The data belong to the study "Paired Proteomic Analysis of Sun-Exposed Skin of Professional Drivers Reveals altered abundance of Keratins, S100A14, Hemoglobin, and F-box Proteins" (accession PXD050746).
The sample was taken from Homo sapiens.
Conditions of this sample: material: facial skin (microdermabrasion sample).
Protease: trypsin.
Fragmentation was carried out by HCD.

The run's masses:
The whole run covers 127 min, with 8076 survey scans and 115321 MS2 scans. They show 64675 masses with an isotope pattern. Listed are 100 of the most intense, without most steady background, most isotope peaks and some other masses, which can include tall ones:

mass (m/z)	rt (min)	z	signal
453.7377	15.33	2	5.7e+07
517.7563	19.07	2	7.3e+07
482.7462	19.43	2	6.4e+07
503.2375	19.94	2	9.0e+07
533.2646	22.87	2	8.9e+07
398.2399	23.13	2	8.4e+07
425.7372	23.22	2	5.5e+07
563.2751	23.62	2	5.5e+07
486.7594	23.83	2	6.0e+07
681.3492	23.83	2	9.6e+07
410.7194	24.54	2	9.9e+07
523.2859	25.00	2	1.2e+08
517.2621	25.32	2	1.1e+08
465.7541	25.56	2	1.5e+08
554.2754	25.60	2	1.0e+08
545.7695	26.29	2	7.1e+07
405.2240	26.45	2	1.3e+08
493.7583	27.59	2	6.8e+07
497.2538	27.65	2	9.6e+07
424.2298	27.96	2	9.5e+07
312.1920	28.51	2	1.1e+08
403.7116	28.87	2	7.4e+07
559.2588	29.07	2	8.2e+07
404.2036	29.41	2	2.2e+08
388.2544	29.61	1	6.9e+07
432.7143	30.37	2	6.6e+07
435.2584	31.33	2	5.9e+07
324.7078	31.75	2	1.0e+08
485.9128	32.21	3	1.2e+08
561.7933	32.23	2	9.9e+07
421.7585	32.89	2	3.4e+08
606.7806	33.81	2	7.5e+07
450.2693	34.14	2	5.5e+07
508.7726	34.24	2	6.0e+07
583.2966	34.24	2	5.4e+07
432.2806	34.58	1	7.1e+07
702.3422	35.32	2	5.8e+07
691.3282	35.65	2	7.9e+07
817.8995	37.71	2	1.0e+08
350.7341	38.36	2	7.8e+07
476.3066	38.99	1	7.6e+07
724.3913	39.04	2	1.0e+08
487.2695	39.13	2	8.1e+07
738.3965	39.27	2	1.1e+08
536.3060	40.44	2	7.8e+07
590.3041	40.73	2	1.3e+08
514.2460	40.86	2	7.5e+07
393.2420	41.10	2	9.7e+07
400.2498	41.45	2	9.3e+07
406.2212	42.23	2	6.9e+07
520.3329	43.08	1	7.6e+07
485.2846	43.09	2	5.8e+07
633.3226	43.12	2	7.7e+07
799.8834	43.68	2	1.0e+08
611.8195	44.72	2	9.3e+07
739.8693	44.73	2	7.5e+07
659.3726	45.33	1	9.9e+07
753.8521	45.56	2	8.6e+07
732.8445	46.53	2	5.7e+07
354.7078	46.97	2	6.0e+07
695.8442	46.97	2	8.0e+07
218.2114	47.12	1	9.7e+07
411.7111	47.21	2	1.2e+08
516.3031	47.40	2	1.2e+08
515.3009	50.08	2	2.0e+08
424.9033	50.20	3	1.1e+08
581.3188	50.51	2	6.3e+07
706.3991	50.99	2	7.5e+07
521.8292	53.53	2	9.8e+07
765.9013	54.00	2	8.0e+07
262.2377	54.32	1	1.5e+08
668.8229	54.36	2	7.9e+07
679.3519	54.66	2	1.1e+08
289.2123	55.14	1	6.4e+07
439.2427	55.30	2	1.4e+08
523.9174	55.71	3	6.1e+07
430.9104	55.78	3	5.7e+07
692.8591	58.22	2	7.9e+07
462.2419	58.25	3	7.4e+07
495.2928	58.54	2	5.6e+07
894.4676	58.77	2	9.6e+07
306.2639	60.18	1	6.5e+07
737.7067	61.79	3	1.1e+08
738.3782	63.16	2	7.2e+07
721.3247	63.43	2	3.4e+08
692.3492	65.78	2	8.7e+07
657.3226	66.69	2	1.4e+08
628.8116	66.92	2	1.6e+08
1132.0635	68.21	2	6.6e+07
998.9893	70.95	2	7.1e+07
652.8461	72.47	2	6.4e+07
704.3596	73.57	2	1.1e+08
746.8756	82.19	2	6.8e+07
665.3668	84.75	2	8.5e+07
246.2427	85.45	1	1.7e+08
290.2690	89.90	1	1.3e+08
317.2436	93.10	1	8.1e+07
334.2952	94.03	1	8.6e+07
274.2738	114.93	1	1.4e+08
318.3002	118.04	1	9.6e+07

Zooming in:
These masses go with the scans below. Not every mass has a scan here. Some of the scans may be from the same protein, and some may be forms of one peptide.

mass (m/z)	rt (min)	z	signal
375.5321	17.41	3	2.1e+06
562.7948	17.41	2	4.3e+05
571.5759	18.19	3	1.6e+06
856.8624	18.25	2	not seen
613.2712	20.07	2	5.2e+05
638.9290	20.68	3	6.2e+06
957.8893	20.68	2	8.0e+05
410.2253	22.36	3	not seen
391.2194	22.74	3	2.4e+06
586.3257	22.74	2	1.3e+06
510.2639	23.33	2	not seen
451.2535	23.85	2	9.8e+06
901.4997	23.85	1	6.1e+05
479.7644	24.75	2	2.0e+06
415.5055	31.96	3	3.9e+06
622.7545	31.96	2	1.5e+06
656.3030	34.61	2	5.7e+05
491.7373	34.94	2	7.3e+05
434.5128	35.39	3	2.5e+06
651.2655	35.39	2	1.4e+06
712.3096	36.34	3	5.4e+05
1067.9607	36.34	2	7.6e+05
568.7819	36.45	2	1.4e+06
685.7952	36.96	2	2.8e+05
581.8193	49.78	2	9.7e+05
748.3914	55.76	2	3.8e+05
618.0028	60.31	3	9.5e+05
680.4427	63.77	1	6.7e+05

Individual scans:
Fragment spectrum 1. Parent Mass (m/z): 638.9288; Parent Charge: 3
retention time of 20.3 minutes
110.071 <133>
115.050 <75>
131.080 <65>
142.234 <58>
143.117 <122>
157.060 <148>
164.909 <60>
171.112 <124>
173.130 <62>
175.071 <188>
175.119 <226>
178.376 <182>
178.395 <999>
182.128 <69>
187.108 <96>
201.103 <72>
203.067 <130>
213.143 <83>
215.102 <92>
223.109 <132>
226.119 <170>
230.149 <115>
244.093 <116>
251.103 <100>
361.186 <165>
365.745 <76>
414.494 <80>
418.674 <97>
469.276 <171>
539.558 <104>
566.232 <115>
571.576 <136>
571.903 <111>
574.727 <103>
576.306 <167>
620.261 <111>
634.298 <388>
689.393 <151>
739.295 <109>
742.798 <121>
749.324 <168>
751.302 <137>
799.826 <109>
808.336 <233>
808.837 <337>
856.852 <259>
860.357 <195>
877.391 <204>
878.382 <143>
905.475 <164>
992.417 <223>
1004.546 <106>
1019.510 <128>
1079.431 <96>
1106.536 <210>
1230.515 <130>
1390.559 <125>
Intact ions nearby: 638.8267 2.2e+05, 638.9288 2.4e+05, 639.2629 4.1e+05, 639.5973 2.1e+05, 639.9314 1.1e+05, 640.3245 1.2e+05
Peak annotations: y1 +R (175.12) | y3 +GE (361.19) | y5 +C(cam)L (634.30) | y6 +D (749.32) | y7 +Q (877.39) | y8 +D (992.42) | y10 +HT (1230.52) | y11 +C(cam) (1390.56) | y13++ +PQ (808.34) | y14++ +P (856.85) | y14+++ (571.58) | b2 +SD (203.07) | y7-NH3 (860.36) | y12-NH3++ (751.30) | y13-NH3++ (799.83) | b10-H2O++ (574.73) | a2 (175.07) | internal PPQC(cam)H (620.26) | immonium H (110.07) | y13++ 13C (808.84)
Call: SDPPQC(cam)HTDQDC(cam)LGER
Certainty: high
Competing matches: none close

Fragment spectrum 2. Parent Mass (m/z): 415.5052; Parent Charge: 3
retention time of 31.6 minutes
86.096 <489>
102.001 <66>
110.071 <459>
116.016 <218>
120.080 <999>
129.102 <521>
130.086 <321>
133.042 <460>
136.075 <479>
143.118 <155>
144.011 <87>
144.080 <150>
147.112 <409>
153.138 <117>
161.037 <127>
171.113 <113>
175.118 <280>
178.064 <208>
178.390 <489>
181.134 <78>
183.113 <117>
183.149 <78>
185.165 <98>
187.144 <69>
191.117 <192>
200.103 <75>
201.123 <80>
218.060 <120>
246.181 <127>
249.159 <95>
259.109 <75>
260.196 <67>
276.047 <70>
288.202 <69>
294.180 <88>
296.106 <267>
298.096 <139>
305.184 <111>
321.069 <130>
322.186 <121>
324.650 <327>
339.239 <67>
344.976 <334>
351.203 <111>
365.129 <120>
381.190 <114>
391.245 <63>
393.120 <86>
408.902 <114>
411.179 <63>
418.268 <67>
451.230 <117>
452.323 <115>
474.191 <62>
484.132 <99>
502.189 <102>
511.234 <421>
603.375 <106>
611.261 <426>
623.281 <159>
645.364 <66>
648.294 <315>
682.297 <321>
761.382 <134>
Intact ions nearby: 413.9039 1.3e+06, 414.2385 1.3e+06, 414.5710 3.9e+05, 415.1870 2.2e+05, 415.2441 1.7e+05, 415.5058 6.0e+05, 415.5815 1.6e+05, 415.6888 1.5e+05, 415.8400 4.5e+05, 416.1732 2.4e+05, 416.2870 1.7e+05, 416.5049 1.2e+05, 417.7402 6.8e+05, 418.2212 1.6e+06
Peak annotations: y1 +K (147.11) | y2 +F (294.18) | y3 +G (351.20) | y4 +C(cam) (511.23) | y5 +H (648.29) | y5++ (324.65) | y6 +L (761.38) | y6++ (381.19) | b2 +C(cam)C(cam) (321.07) | b3 +Y (484.13) | y1-H2O (129.10) | y1-NH3 (130.09) | a1 (133.04) | internal C(cam)G (218.06) | internal HC(cam) (298.10) | internal C(cam)GF (365.13) | internal LHC(cam) (411.18) | internal HC(cam)GF (502.19) | immonium L/I (86.10) | immonium H (110.07) | immonium F (120.08) | immonium Y (136.08)
Call: C(cam)C(cam)YLHC(cam)GFK
Certainty: high
Competing matches: none close

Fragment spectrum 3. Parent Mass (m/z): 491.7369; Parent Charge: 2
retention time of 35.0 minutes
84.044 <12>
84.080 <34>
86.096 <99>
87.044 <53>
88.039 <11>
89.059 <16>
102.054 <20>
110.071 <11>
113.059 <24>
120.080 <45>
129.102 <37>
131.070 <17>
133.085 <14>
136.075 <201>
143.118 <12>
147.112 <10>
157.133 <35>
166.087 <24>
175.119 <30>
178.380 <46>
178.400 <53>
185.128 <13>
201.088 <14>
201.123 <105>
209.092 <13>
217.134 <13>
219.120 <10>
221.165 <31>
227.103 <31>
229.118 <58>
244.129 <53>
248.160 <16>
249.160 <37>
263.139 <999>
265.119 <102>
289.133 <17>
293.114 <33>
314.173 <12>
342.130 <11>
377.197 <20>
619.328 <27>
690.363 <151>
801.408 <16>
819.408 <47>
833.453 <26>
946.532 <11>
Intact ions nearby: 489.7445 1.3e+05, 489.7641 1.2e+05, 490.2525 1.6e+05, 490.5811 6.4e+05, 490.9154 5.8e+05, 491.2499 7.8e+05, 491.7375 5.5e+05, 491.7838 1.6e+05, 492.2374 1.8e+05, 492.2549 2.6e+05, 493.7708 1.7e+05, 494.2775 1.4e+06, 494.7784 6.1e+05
Peak annotations: y1 +R (175.12) | y3 +AM (377.20) | y5 +EL (619.33) | y6 +A (690.36) | y7 +E (819.41) | b2 +YE (293.11) | y2-NH3 (289.13) | a2 (265.12) | internal AEL (314.17) | immonium E-H2O (84.04) | immonium L/I (86.10) | immonium E (102.05) | immonium Y (136.08)
Call: YEAELAMR
Certainty: high
Competing matches: none close

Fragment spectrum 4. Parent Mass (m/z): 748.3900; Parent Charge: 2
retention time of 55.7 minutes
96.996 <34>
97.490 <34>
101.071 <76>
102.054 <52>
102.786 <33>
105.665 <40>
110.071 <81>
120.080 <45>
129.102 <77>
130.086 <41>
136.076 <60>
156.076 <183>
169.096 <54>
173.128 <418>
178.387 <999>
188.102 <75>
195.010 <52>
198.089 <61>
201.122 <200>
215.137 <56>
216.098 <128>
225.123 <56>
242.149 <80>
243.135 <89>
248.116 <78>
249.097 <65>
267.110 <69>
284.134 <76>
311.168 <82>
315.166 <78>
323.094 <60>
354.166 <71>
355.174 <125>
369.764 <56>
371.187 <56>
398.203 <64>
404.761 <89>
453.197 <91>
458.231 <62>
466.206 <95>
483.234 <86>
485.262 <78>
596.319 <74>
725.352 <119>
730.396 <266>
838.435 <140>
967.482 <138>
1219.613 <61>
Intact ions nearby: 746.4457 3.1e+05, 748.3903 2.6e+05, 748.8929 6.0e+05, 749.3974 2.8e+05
Peak annotations: y1 +H (156.08) | y2 +Q (284.13) | y3 +A (355.17) | y4 +Q (483.23) | y5 +L (596.32) | y6 +E (725.35) | y7 +I (838.44) | y8 +E (967.48) | b2 +TV (201.12) | b3 +N (315.17) | y2-NH3 (267.11) | y4-NH3 (466.21) | b4-H2O (398.20) | a2 (173.13) | internal LEIE (485.26) | immonium Q (101.07) | immonium E (102.05) | immonium H (110.07)
Call: TVNTLEIELQAQH
Certainty: high
Competing matches: none close

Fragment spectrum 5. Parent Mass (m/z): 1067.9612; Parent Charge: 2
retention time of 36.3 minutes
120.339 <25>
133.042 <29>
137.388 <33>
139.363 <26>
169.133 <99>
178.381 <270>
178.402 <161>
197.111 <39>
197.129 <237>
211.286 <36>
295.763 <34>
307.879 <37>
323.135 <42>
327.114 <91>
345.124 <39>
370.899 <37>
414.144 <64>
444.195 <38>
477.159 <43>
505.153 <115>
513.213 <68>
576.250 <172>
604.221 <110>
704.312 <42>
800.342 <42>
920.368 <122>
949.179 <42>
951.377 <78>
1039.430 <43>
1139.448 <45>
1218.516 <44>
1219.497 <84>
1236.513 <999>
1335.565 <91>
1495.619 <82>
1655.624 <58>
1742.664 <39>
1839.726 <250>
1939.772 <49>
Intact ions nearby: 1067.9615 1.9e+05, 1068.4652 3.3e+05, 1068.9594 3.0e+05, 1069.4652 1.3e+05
Peak annotations: y5 (576.25) | y6 +Q (704.31) | y8 +SC(cam) (951.38) | y10 +TS (1139.45) | y11 +P (1236.51) | y12 +V (1335.57) | y13 +C(cam) (1495.62) | y14 +C(cam) (1655.62) | y15 +S (1742.66) | y16 +P (1839.73) | y16++ (920.37) | b2 +VP (197.13) | b7 (800.34) | y11-H2O (1218.52) | y11-NH3 (1219.50) | a2 (169.13) | internal PSC(cam)-H2O (327.11) | internal PSC(cam) (345.12) | internal PSC(cam)C(cam) (505.15) | internal PSC(cam)C(cam)V (604.22) | immonium C(cam) (133.04)
Call: VPVPSC(cam)C(cam)VPTSSC(cam)QPSC(cam)GR
Certainty: high
Competing matches: none close

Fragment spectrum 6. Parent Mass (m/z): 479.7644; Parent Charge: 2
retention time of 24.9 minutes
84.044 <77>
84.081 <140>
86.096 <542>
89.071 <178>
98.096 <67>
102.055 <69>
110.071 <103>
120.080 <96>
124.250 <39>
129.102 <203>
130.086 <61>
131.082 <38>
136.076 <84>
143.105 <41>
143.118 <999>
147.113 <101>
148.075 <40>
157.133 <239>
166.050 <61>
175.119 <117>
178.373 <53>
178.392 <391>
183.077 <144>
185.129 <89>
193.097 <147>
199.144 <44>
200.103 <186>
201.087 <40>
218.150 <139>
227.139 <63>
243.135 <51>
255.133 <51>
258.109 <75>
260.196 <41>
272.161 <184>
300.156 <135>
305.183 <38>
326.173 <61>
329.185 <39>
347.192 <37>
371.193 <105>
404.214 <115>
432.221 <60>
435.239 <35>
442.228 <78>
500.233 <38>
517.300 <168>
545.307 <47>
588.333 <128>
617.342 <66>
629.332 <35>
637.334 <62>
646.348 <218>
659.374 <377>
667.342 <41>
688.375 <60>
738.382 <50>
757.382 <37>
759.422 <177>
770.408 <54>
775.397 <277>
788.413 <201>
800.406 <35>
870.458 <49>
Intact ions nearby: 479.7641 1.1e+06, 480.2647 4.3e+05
Peak annotations: y1 +K (147.11) | y2 +A (218.15) | y3 +E (347.19) | y4 +G (404.21) | y5 +L (517.30) | y6 +A (588.33) | y7 +A (659.37) | y8 +E (788.41) | b2 +(cam)-LE (300.16) | b3 +A (371.19) | b4 +A (442.23) | y1-H2O (129.10) | y1-NH3 (130.09) | y3-H2O (329.19) | y8-H2O (770.41) | a1 (143.12) | a2 (272.16) | internal AL-CO (157.13) | internal EA-H2O (183.08) | internal AL (185.13) | internal EA (201.09) | internal GEA (258.11) | immonium E-H2O (84.04) | immonium K-NH3 (84.08) | immonium L/I (86.10) | immonium E (102.06)
Call: (cam)-LEAALGEAK
Certainty: fairly high
Competing matches: none close

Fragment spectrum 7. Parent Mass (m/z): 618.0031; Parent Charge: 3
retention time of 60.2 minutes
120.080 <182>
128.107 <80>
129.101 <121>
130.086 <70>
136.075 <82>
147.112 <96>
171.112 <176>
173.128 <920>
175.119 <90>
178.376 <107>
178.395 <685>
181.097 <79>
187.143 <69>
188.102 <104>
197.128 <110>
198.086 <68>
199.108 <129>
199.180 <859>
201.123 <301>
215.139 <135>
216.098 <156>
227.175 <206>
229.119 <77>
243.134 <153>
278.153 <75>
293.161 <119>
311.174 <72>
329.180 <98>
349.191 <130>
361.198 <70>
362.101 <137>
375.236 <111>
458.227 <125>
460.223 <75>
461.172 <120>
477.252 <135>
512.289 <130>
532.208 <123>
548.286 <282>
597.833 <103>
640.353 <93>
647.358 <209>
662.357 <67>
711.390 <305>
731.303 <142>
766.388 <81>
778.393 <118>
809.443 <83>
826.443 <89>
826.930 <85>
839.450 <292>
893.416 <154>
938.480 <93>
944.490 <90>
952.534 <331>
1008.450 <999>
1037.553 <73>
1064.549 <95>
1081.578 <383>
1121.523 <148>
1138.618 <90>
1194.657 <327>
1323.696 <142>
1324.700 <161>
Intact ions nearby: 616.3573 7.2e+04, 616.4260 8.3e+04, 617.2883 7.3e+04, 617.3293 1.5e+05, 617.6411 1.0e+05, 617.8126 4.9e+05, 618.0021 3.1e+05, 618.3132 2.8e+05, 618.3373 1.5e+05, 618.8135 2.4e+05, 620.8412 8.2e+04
Relative to scan 4, this peptide measures about 356.22 Da heavier. Recurring here: that scan's b2. Moved by the same mass: that scan's y1 to 512.29 (y4 here), y2 to 640.35 (y5 here), y3 to 711.39 (y6 here), y4 to 839.45 (y7 here), y5 to 952.53 (y8 here).
Peak annotations: y1 +R (175.12) | y3 +SL (375.24) | y4 +H (512.29) | y5 +Q (640.35) | y6 +A (711.39) | y7 +Q (839.45) | y8 +L (952.53) | y9 +E (1081.58) | y10 +I (1194.66) | y10++ (597.83) | y11 +E (1323.70) | y11++ (662.36) | y14++ +NTL (826.44) | b2 +TV (201.12) | y9-NH3 (1064.55) | a2 (173.13) | internal NTL-H2O (311.17) | internal NTL (329.18) | internal NTLE (458.23) | y11 13C (1324.70)
Call: TVNTLEIELQAQHSLR
Certainty: high
Competing matches: none close
Likely interfering peptide: LIDDMVAQAMK, 2+, precursor 617.81. Ions: y1 (147.11) | b2 (227.18) | y2 (278.15) | y3 (349.19) | y4 (477.25) | y5 (548.29) | y6 (647.36) | y7 (778.39) | y9 (1008.45)

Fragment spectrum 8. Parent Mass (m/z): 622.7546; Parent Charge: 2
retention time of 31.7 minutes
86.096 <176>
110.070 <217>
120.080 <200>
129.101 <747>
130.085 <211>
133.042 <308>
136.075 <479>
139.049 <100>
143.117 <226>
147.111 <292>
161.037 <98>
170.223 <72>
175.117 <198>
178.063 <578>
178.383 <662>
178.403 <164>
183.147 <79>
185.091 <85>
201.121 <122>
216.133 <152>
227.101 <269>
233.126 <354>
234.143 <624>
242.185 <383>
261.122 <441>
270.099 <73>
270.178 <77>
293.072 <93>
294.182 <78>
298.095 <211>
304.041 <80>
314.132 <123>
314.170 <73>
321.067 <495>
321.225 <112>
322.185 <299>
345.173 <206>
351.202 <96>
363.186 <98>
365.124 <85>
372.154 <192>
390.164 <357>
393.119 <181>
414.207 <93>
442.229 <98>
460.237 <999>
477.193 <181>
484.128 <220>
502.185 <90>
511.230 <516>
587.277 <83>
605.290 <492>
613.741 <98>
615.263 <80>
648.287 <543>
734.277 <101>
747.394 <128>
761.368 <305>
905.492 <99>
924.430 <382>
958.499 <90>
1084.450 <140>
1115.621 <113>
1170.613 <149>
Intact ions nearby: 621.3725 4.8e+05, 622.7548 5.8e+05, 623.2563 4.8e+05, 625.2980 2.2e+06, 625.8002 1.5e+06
The same neutral mass as scan 2, at another charge and at about the same time. Shared peaks include that scan's b2, b3, y1, y2, y3, y4, y5 and y6.
Peak annotations: y1 +K (147.11) | y2 +F (294.18) | y3 +G (351.20) | y4 +C(cam) (511.23) | y5 +H (648.29) | y6 +L (761.37) | y7 +Y (924.43) | y8 +C(cam) (1084.45) | b2 +C(cam)C(cam) (321.07) | b3 +Y (484.13) | b5 +LH (734.28) | y1-H2O (129.10) | y1-NH3 (130.09) | a1 (133.04) | a2 (293.07) | p-H2O++ (613.74) | internal C(cam)GF (365.12) | internal YLH (414.21) | internal HC(cam)GF (502.19) | immonium L/I (86.10) | immonium H (110.07) | immonium F (120.08) | immonium Y (136.08)
Call: C(cam)C(cam)YLHC(cam)GFK
Certainty: high
Competing matches: none close

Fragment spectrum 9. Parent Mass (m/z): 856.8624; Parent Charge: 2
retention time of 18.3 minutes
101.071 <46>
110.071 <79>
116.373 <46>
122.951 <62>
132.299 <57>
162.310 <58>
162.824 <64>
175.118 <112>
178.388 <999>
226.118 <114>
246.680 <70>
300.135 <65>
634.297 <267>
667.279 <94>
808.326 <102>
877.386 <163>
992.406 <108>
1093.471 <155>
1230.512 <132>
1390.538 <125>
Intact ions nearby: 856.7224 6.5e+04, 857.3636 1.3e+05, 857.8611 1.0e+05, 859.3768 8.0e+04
Relative to scan 1, this peptide measures about 202.05 Da lighter. The peaks in common include that scan's y1, y5, y7, y8, y10, y11 and y13++.
Peak annotations: y1 +R (175.12) | y5 (634.30) | y7 +QD (877.39) | y8 +D (992.41) | y10 +HT (1230.51) | y11 +C(cam) (1390.54) | y13++ +PQ (808.33) | internal PQ (226.12) | immonium Q (101.07) | immonium H (110.07)
Call: PPQC(cam)HTDQDC(cam)LGER
Certainty: high
Competing matches: none close

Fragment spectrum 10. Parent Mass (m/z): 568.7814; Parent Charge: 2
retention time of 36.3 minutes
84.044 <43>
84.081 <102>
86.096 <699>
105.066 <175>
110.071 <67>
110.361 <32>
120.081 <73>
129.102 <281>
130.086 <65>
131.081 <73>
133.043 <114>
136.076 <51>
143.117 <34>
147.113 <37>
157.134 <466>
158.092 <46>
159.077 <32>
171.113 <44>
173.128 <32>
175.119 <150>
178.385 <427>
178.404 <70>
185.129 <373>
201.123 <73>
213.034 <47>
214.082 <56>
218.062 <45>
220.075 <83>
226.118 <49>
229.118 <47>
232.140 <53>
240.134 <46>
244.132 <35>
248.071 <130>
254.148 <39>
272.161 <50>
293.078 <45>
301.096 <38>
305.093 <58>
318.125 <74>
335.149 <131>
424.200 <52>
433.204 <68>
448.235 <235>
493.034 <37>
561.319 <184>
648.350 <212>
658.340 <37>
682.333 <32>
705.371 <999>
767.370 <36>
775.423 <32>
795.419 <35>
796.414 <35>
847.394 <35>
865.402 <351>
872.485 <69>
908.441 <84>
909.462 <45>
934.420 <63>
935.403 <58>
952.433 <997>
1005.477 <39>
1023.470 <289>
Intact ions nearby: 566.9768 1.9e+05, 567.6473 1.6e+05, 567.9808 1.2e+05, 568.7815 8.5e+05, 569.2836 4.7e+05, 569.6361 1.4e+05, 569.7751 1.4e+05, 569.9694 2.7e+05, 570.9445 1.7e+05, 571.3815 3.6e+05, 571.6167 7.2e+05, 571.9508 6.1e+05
Peak annotations: y1 +R (175.12) | y2 +C(cam) (335.15) | y3 +L (448.24) | y4 +L (561.32) | y5 +S (648.35) | y6 +G (705.37) | y7 +C(cam) (865.40) | y7++ (433.20) | y8 +S (952.43) | y9 +A (1023.47) | b2 +LA (185.13) | b3 +S (272.16) | y1-NH3 (158.09) | y2-NH3 (318.13) | y7-H2O (847.39) | y7-H2O++ (424.20) | y8-H2O (934.42) | y8-NH3 (935.40) | b3-H2O (254.15) | a2 (157.13) | internal AS-CO (131.08) | internal AS (159.08) | internal SL-CO (173.13) | internal SL (201.12) | internal C(cam)G (218.06) | internal SC(cam)-CO (220.08) | internal SC(cam) (248.07) | internal SC(cam)G (305.09) | immonium L/I (86.10) | immonium C(cam) (133.04)
Call: LASC(cam)GSLLC(cam)R
Certainty: high
Competing matches: none close

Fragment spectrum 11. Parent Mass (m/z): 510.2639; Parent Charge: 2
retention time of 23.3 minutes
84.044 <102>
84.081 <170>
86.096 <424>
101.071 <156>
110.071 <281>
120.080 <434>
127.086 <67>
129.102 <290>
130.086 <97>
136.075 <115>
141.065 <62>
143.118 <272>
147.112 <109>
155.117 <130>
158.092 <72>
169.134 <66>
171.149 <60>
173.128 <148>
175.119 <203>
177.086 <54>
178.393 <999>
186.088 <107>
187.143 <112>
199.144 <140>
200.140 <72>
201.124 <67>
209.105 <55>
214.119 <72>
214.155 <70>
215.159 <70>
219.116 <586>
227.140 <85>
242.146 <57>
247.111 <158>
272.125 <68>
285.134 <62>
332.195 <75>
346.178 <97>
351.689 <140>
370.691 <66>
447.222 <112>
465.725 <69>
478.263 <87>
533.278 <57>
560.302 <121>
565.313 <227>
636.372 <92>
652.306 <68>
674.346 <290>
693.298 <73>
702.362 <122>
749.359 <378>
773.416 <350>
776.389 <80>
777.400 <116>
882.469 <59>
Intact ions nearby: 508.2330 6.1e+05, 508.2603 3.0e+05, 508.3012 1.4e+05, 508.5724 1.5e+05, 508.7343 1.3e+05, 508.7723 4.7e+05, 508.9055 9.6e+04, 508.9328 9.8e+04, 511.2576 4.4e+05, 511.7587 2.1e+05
Peak annotations: y1 +K (147.11) | y3 +NA (332.20) | y4 +D (447.22) | y5 +I (560.30) | y6 +N (674.35) | y7 +V (773.42) | b2 +M(ox)V (247.11) | b3 +V (346.18) | y1-H2O (129.10) | y1-NH3 (130.09) | y2-H2O (200.14) | y2-NH3 (201.12) | a2 (219.12) | p-CH4SO++ (478.26) | immonium K-NH3 (84.08) | immonium L/I (86.10)
Call: M(ox)VVNIDNAK
Certainty: high
Competing matches: none close

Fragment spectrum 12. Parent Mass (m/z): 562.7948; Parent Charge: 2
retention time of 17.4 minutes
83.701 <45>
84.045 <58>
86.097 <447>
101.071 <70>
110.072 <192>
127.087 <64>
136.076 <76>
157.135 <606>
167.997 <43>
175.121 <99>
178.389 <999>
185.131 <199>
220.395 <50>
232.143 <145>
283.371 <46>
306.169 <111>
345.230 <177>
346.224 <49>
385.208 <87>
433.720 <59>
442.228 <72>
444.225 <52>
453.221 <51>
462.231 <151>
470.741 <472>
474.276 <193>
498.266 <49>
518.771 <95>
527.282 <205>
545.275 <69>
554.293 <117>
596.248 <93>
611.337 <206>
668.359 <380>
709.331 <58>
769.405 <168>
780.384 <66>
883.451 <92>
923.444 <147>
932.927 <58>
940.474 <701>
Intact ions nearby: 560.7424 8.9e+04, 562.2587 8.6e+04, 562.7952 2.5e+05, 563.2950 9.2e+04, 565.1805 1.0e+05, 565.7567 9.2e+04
Peak annotations: y1 +R (175.12) | y2 +G (232.14) | y3 +I (345.23) | y4 +E (474.28) | y5 +H (611.34) | y5++ (306.17) | y6 +G (668.36) | y7 +T (769.41) | y7++ (385.21) | y8 +N (883.45) | y8++ (442.23) | y9 +G (940.47) | y9++ (470.74) | y10++ +L (527.28) | b2 +AL (185.13) | b8 (780.38) | y8-NH3++ (433.72) | y9-NH3 (923.44) | y9-NH3++ (462.23) | y10-NH3++ (518.77) | a2 (157.14) | p-NH3++ (554.29) | immonium E-H2O (84.05) | immonium L/I (86.10) | immonium H (110.07)
Call: ALGNTGHEIGR
Certainty: high
Competing matches: none close

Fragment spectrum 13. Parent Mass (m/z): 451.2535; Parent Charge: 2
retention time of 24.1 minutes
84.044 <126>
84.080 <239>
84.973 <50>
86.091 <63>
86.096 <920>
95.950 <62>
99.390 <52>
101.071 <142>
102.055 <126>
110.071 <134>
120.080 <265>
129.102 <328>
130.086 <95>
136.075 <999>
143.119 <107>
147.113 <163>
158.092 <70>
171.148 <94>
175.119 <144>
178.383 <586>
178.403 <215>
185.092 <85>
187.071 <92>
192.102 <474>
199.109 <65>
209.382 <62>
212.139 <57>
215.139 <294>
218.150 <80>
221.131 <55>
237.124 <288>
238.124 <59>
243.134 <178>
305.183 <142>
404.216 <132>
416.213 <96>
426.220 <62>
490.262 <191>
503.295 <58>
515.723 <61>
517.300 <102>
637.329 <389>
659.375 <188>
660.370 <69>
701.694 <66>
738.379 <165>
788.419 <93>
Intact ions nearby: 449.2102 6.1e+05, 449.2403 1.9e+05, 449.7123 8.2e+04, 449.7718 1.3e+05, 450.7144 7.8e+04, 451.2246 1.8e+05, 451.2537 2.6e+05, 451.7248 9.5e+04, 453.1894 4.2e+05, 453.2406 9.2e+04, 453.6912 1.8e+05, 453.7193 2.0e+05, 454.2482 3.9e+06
Relative to scan 6, this peptide measures about 57.02 Da lighter. Shared peaks include scan 6's y1, y2, y4, y5, y7 and y8. Moved by the same mass: scan 6's b2 to 243.13.
Peak annotations: y1 +K (147.11) | y2 +A (218.15) | y4 +GE (404.22) | y5 +L (517.30) | y7 +AA (659.38) | y8 +E (788.42) | b2 +LE (243.13) | y1-H2O (129.10) | y1-NH3 (130.09) | a2 (215.14) | immonium E-H2O (84.04) | immonium K-NH3 (84.08) | immonium L/I (86.10) | immonium E (102.06)
Call: LEAALGEAK
Certainty: high
Competing matches: none close

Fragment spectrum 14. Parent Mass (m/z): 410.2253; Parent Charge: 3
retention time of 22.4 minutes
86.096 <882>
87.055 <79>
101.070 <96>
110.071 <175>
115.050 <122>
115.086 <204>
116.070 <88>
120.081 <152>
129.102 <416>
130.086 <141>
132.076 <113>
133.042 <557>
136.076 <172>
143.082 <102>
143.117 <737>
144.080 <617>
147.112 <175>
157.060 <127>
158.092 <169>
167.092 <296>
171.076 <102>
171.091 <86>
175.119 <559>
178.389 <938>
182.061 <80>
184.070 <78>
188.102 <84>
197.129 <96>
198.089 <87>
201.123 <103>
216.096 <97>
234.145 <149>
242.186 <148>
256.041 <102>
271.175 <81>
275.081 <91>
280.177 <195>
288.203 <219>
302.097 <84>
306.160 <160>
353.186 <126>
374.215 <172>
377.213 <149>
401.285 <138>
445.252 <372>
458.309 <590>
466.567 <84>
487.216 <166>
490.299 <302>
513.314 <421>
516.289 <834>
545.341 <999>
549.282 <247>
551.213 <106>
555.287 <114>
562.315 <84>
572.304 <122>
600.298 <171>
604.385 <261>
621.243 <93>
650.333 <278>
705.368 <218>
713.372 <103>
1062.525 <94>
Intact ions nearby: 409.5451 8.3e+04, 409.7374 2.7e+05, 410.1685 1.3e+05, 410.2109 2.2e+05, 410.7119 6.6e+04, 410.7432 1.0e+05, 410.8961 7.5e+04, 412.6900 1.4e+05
Peak annotations: y1 +R (175.12) | y3 +QA (374.22) | y4 +A (445.25) | y5 +A (516.29) | b4 (487.22) | b5 +L (600.30) | y1-NH3 (158.09) | a5 (572.30) | immonium L/I (86.10) | immonium Q (101.07)
Call: KE(cam)GDLIAAQAR
Certainty: low
Competing matches: KEGD(cam)LIAAQAR (very low)

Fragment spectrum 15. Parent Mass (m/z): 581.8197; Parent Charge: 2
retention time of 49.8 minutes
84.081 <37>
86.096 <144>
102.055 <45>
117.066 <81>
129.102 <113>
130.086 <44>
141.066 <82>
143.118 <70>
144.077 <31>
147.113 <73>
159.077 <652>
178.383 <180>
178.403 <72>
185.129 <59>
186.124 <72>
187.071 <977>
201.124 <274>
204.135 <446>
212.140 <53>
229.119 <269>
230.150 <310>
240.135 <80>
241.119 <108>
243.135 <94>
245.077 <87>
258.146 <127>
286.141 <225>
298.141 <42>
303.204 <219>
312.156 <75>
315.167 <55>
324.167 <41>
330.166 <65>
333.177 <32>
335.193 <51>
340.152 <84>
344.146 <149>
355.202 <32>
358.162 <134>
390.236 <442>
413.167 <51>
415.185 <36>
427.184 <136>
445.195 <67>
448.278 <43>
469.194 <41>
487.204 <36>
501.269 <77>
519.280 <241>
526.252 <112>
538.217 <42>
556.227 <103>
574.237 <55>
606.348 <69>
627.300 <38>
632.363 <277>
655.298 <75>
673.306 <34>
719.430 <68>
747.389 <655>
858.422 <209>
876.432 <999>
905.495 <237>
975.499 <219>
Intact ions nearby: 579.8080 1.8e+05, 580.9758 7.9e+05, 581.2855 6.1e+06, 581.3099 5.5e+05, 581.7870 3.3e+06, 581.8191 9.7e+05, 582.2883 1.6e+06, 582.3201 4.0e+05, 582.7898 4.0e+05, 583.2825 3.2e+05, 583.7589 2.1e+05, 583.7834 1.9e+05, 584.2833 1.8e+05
Peak annotations: y1 +K (147.11) | y3 +TS (335.19) | y4 +L (448.28) | y6 +SA (606.35) | y7 +I (719.43) | y9 +GE (905.50) | b2 +(cam)-SL (258.15) | b3 +G (315.17) | y1-H2O (129.10) | y1-NH3 (130.09) | b2-H2O (240.14) | a1 (117.07) | a2 (230.15) | immonium K-NH3 (84.08) | immonium L/I (86.10) | immonium E (102.06)
Call: (cam)-SLGEISALTSK
Certainty: very low
Competing matches: none close

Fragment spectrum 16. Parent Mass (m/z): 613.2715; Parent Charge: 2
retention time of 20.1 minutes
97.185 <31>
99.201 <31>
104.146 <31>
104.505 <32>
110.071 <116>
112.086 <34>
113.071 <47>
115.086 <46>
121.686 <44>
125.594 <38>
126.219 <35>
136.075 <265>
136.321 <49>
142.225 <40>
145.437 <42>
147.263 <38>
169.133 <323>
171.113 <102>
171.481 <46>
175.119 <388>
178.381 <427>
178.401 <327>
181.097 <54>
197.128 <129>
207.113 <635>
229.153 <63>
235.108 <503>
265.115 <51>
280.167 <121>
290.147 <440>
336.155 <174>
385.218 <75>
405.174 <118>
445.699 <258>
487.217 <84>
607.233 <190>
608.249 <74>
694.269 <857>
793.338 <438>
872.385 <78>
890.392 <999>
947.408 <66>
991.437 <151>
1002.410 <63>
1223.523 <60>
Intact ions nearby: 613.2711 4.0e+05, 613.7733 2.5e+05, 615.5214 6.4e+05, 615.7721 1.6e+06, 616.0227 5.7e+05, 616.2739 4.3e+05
Peak annotations: y1 +R (175.12) | y2 +D (290.15) | y3 +D (405.17) | y5 +SD (607.23) | y6 +S (694.27) | y7 +V (793.34) | y8 +P (890.39) | y8++ (445.70) | y9 +T (991.44) | b2 +AY (235.11) | b3 +T (336.16) | y8-H2O (872.39) | y9-H2O++ (487.22) | a2 (207.11) | internal PV-CO (169.13) | internal PV (197.13) | immonium R-NH3 (112.09) | immonium Y (136.08)
Call: AYTPVSSDDDR
Certainty: high
Competing matches: none close

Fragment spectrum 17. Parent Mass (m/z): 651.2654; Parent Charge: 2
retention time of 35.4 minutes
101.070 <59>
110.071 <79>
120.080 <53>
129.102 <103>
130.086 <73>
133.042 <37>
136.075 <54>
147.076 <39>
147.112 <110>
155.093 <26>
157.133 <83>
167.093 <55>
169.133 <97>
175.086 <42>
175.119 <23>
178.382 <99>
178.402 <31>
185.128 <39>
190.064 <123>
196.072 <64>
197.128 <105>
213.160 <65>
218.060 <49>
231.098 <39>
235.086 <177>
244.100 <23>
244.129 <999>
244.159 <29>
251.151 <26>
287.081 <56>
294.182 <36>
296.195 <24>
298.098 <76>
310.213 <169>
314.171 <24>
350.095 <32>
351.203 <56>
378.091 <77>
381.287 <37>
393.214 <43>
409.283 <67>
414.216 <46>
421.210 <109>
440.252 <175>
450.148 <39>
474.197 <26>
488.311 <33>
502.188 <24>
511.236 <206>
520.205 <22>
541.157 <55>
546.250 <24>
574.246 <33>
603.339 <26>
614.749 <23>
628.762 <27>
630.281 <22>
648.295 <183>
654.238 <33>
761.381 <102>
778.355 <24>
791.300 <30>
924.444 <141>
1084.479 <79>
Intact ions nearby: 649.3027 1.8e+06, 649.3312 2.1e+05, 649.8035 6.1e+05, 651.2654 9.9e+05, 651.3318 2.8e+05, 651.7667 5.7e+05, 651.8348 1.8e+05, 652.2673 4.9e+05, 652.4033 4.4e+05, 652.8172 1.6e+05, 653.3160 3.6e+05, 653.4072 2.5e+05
Compared with scan 8, the neutral mass is about 57.02 Da heavier. Recurring here: that scan's y1, y2, y3, y4, y5, y6 and y7. Shifted by that mass: that scan's b2 to 378.09, b3 to 541.16, b5 to 791.30.
Peak annotations: y1 +K (147.11) | y2 +F (294.18) | y3 +G (351.20) | y4 +C(cam) (511.24) | y5 +H (648.30) | y6 +L (761.38) | y7 +Y (924.44) | y8 +C(cam) (1084.48) | b1 +(cam)-C(cam) (218.06) | b2 +C(cam) (378.09) | b3 +Y (541.16) | b4 +L (654.24) | b5 +H (791.30) | y1-H2O (129.10) | y1-NH3 (130.09) | a1 (190.06) | a2 (350.10) | internal YLH (414.22) | internal HC(cam)GF (502.19) | internal C(cam)YLH (574.25) | immonium H (110.07) | immonium F (120.08) | immonium C(cam) (133.04) | immonium Y (136.08)
Call: (cam)-C(cam)C(cam)YLHC(cam)GFK
Certainty: fairly high
Competing matches: none close

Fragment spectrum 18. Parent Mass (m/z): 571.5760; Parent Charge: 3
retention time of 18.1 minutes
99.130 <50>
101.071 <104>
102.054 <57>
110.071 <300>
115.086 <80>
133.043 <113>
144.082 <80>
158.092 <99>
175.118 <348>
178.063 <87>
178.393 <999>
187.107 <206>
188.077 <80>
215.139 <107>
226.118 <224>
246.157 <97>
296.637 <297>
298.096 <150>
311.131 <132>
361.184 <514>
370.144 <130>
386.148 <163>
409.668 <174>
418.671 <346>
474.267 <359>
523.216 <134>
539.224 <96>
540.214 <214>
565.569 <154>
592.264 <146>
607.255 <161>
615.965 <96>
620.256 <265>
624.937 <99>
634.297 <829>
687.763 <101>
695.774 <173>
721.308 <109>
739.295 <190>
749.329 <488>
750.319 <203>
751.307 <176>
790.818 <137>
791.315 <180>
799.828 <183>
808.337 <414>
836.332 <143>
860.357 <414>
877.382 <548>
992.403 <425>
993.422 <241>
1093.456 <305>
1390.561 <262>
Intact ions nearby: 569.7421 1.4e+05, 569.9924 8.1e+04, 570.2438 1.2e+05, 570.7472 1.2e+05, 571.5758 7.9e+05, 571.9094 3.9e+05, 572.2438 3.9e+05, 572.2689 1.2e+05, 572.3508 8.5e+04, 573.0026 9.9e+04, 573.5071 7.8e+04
The same neutral mass as scan 9, at another charge and at about the same time. Recurring here: that scan's y1, y5, y7, y8, y11 and y13++.
Peak annotations: y1 +R (175.12) | y3 +GE (361.18) | y4 +L (474.27) | y5 +C(cam) (634.30) | y6 +D (749.33) | y7 +Q (877.38) | y8 +D (992.40) | y9 +T (1093.46) | y11 +C(cam)H (1390.56) | y11++ (695.77) | y13++ +PQ (808.34) | y13+++ (539.22) | b5 (620.26) | b6 +T (721.31) | b7 +D (836.33) | b7++ (418.67) | b9++ +QD (540.21) | y1-NH3 (158.09) | y7-NH3 (860.36) | y10-NH3++ (607.26) | y12-NH3++ (751.31) | y13-NH3++ (799.83) | b7-H2O++ (409.67) | a5 (592.26) | p-H2O+++ (565.57) | internal PQ (226.12) | internal C(cam)H (298.10) | internal PQC(cam) (386.15) | immonium Q (101.07) | immonium E (102.05) | immonium H (110.07) | immonium C(cam) (133.04)
Call: PPQC(cam)HTDQDC(cam)LGER
Certainty: high
Competing matches: none close

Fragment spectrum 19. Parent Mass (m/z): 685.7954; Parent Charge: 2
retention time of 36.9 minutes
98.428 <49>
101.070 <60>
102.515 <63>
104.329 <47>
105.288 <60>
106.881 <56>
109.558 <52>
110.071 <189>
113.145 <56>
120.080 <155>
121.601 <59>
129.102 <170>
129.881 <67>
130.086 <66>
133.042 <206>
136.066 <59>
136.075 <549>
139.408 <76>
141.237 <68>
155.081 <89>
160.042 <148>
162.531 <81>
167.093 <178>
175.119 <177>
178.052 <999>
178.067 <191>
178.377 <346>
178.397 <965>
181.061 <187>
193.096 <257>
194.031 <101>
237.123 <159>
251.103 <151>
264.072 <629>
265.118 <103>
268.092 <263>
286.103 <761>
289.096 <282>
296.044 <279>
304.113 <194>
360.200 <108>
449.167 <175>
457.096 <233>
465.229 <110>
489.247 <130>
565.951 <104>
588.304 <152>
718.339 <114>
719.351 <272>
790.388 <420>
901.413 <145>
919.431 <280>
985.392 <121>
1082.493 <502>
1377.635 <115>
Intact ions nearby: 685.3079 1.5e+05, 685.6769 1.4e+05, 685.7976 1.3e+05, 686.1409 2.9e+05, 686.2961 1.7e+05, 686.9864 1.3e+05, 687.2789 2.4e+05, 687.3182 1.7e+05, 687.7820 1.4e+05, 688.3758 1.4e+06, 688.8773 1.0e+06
Peak annotations: y1 +R (175.12) | y3 +AN (360.20) | y4 +E (489.25) | y6 +MV (719.35) | y7 +A (790.39) | y8 +E (919.43) | y9 +Y (1082.49) | b2 +C(cam)Q (289.10) | y8-H2O (901.41) | a1 (133.04) | immonium Q (101.07) | immonium Y (136.08)
Call: C(cam)QYEAMVEANR
Certainty: high
Competing matches: none close

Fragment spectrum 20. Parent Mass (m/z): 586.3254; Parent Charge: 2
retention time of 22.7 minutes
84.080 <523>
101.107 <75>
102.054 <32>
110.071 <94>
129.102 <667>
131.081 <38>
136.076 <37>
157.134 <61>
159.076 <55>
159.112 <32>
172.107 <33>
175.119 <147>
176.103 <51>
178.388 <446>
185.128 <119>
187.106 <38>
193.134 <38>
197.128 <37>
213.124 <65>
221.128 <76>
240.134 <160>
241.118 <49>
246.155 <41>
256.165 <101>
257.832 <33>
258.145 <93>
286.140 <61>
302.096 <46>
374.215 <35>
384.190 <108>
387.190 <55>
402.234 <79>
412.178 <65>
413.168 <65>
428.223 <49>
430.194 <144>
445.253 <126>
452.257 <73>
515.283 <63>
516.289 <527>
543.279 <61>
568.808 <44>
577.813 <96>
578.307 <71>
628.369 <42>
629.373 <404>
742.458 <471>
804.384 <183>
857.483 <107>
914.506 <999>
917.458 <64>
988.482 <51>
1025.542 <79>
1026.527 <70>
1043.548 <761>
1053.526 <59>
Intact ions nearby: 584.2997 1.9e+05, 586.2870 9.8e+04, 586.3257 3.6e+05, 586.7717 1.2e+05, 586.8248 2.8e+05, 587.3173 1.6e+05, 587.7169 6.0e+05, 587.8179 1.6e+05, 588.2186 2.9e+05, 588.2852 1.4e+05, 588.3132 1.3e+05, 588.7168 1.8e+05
Peak annotations: y1 +R (175.12) | y2 +A (246.16) | y3 +Q (374.22) | y4 +A (445.25) | y5 +A (516.29) | y6 +I (629.37) | y7 +L (742.46) | y8 +D (857.48) | y9 +G (914.51) | y10 +E (1043.55) | b2 +KE (258.15) | b4 +GD (430.19) | b5 +L (543.28) | y4-NH3 (428.22) | y10-H2O (1025.54) | y10-NH3 (1026.53) | b2-H2O (240.13) | b2-NH3 (241.12) | b4-H2O (412.18) | b4-NH3 (413.17) | a1 (101.11) | a5 (515.28) | p-NH3++ (577.81) | internal IA-CO (157.13) | internal IA (185.13) | internal IAA (256.17) | internal GDL (286.14) | internal EGD (302.10) | immonium K-NH3 (84.08) | immonium E (102.05)
Call: KEGDLIAAQAR
Certainty: high
Competing matches: none close

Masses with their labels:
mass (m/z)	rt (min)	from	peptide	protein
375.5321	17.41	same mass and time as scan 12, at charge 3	ALGNTGHEIGR	DMKN
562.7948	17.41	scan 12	ALGNTGHEIGR	DMKN
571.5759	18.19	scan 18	PPQC(cam)HTDQDC(cam)LGER	WFDC12
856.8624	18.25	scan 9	PPQC(cam)HTDQDC(cam)LGER	WFDC12
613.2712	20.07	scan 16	AYTPVSSDDDR	CYB5R2
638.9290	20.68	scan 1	SDPPQC(cam)HTDQDC(cam)LGER	WFDC12
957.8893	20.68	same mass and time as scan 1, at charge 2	SDPPQC(cam)HTDQDC(cam)LGER	WFDC12
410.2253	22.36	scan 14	KE(cam)GDLIAAQAR (only a guess)	LMNA, if the peptide is right
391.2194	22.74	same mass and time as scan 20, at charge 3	KEGDLIAAQAR	LMNA
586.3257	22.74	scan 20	KEGDLIAAQAR	LMNA
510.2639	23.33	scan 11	M(ox)VVNIDNAK	KRT32 (or a close relative)
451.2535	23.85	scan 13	LEAALGEAK	LMNA
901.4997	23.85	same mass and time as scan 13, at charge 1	LEAALGEAK	LMNA
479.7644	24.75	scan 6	(cam)-LEAALGEAK	LMNA
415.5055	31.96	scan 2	C(cam)C(cam)YLHC(cam)GFK	WFDC12
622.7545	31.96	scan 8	C(cam)C(cam)YLHC(cam)GFK	WFDC12
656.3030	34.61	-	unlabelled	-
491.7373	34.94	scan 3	YEAELAMR	KRT32 (or a close relative)
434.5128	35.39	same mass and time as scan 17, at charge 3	(cam)-C(cam)C(cam)YLHC(cam)GFK	WFDC12
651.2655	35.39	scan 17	(cam)-C(cam)C(cam)YLHC(cam)GFK	WFDC12
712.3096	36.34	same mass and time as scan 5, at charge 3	VPVPSC(cam)C(cam)VPTSSC(cam)QPSC(cam)GR	KRTAP10-12 (or a close relative)
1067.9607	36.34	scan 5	VPVPSC(cam)C(cam)VPTSSC(cam)QPSC(cam)GR	KRTAP10-12 (or a close relative)
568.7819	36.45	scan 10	LASC(cam)GSLLC(cam)R	KRTAP10-12 (or a close relative)
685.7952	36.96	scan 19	C(cam)QYEAMVEANR	KRT32 (or a close relative)
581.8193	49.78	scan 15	(cam)-SLGEISALTSK (only a guess)	VCL, if the peptide is right
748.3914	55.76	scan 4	TVNTLEIELQAQH	KRT32 (or a close relative)
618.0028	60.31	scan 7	TVNTLEIELQAQHSLR	KRT32 (or a close relative)
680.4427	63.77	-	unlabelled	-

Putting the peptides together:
- Scans 1, 2, 8, 9, 17 and 18: 3 peptides of WAP four-disulfide core domain protein 12 (WFDC12, Q8WWY7). These scans cover residues 44-59 and 61-69 of its 111 residues.
- Scans 3, 4, 7, 11 and 19: 5 peptides of Keratin, type I cuticular Ha2 (KRT32, Q14532). These scans cover residues 167-175, 185-192, 270-280 and 318-333 of its 448 residues.
- Scans 5 and 10: 2 peptides of Keratin-associated protein 10-12 (KRTAP10-12, P60413). These scans cover residues 209-237 of its 245 residues.
- Scans 6, 13 and 20: 2 peptides of Prelamin-A/C (LMNA, P02545). These scans cover residues 123-133 and 172-180 of its 664 residues. Scan 14 may belong here too.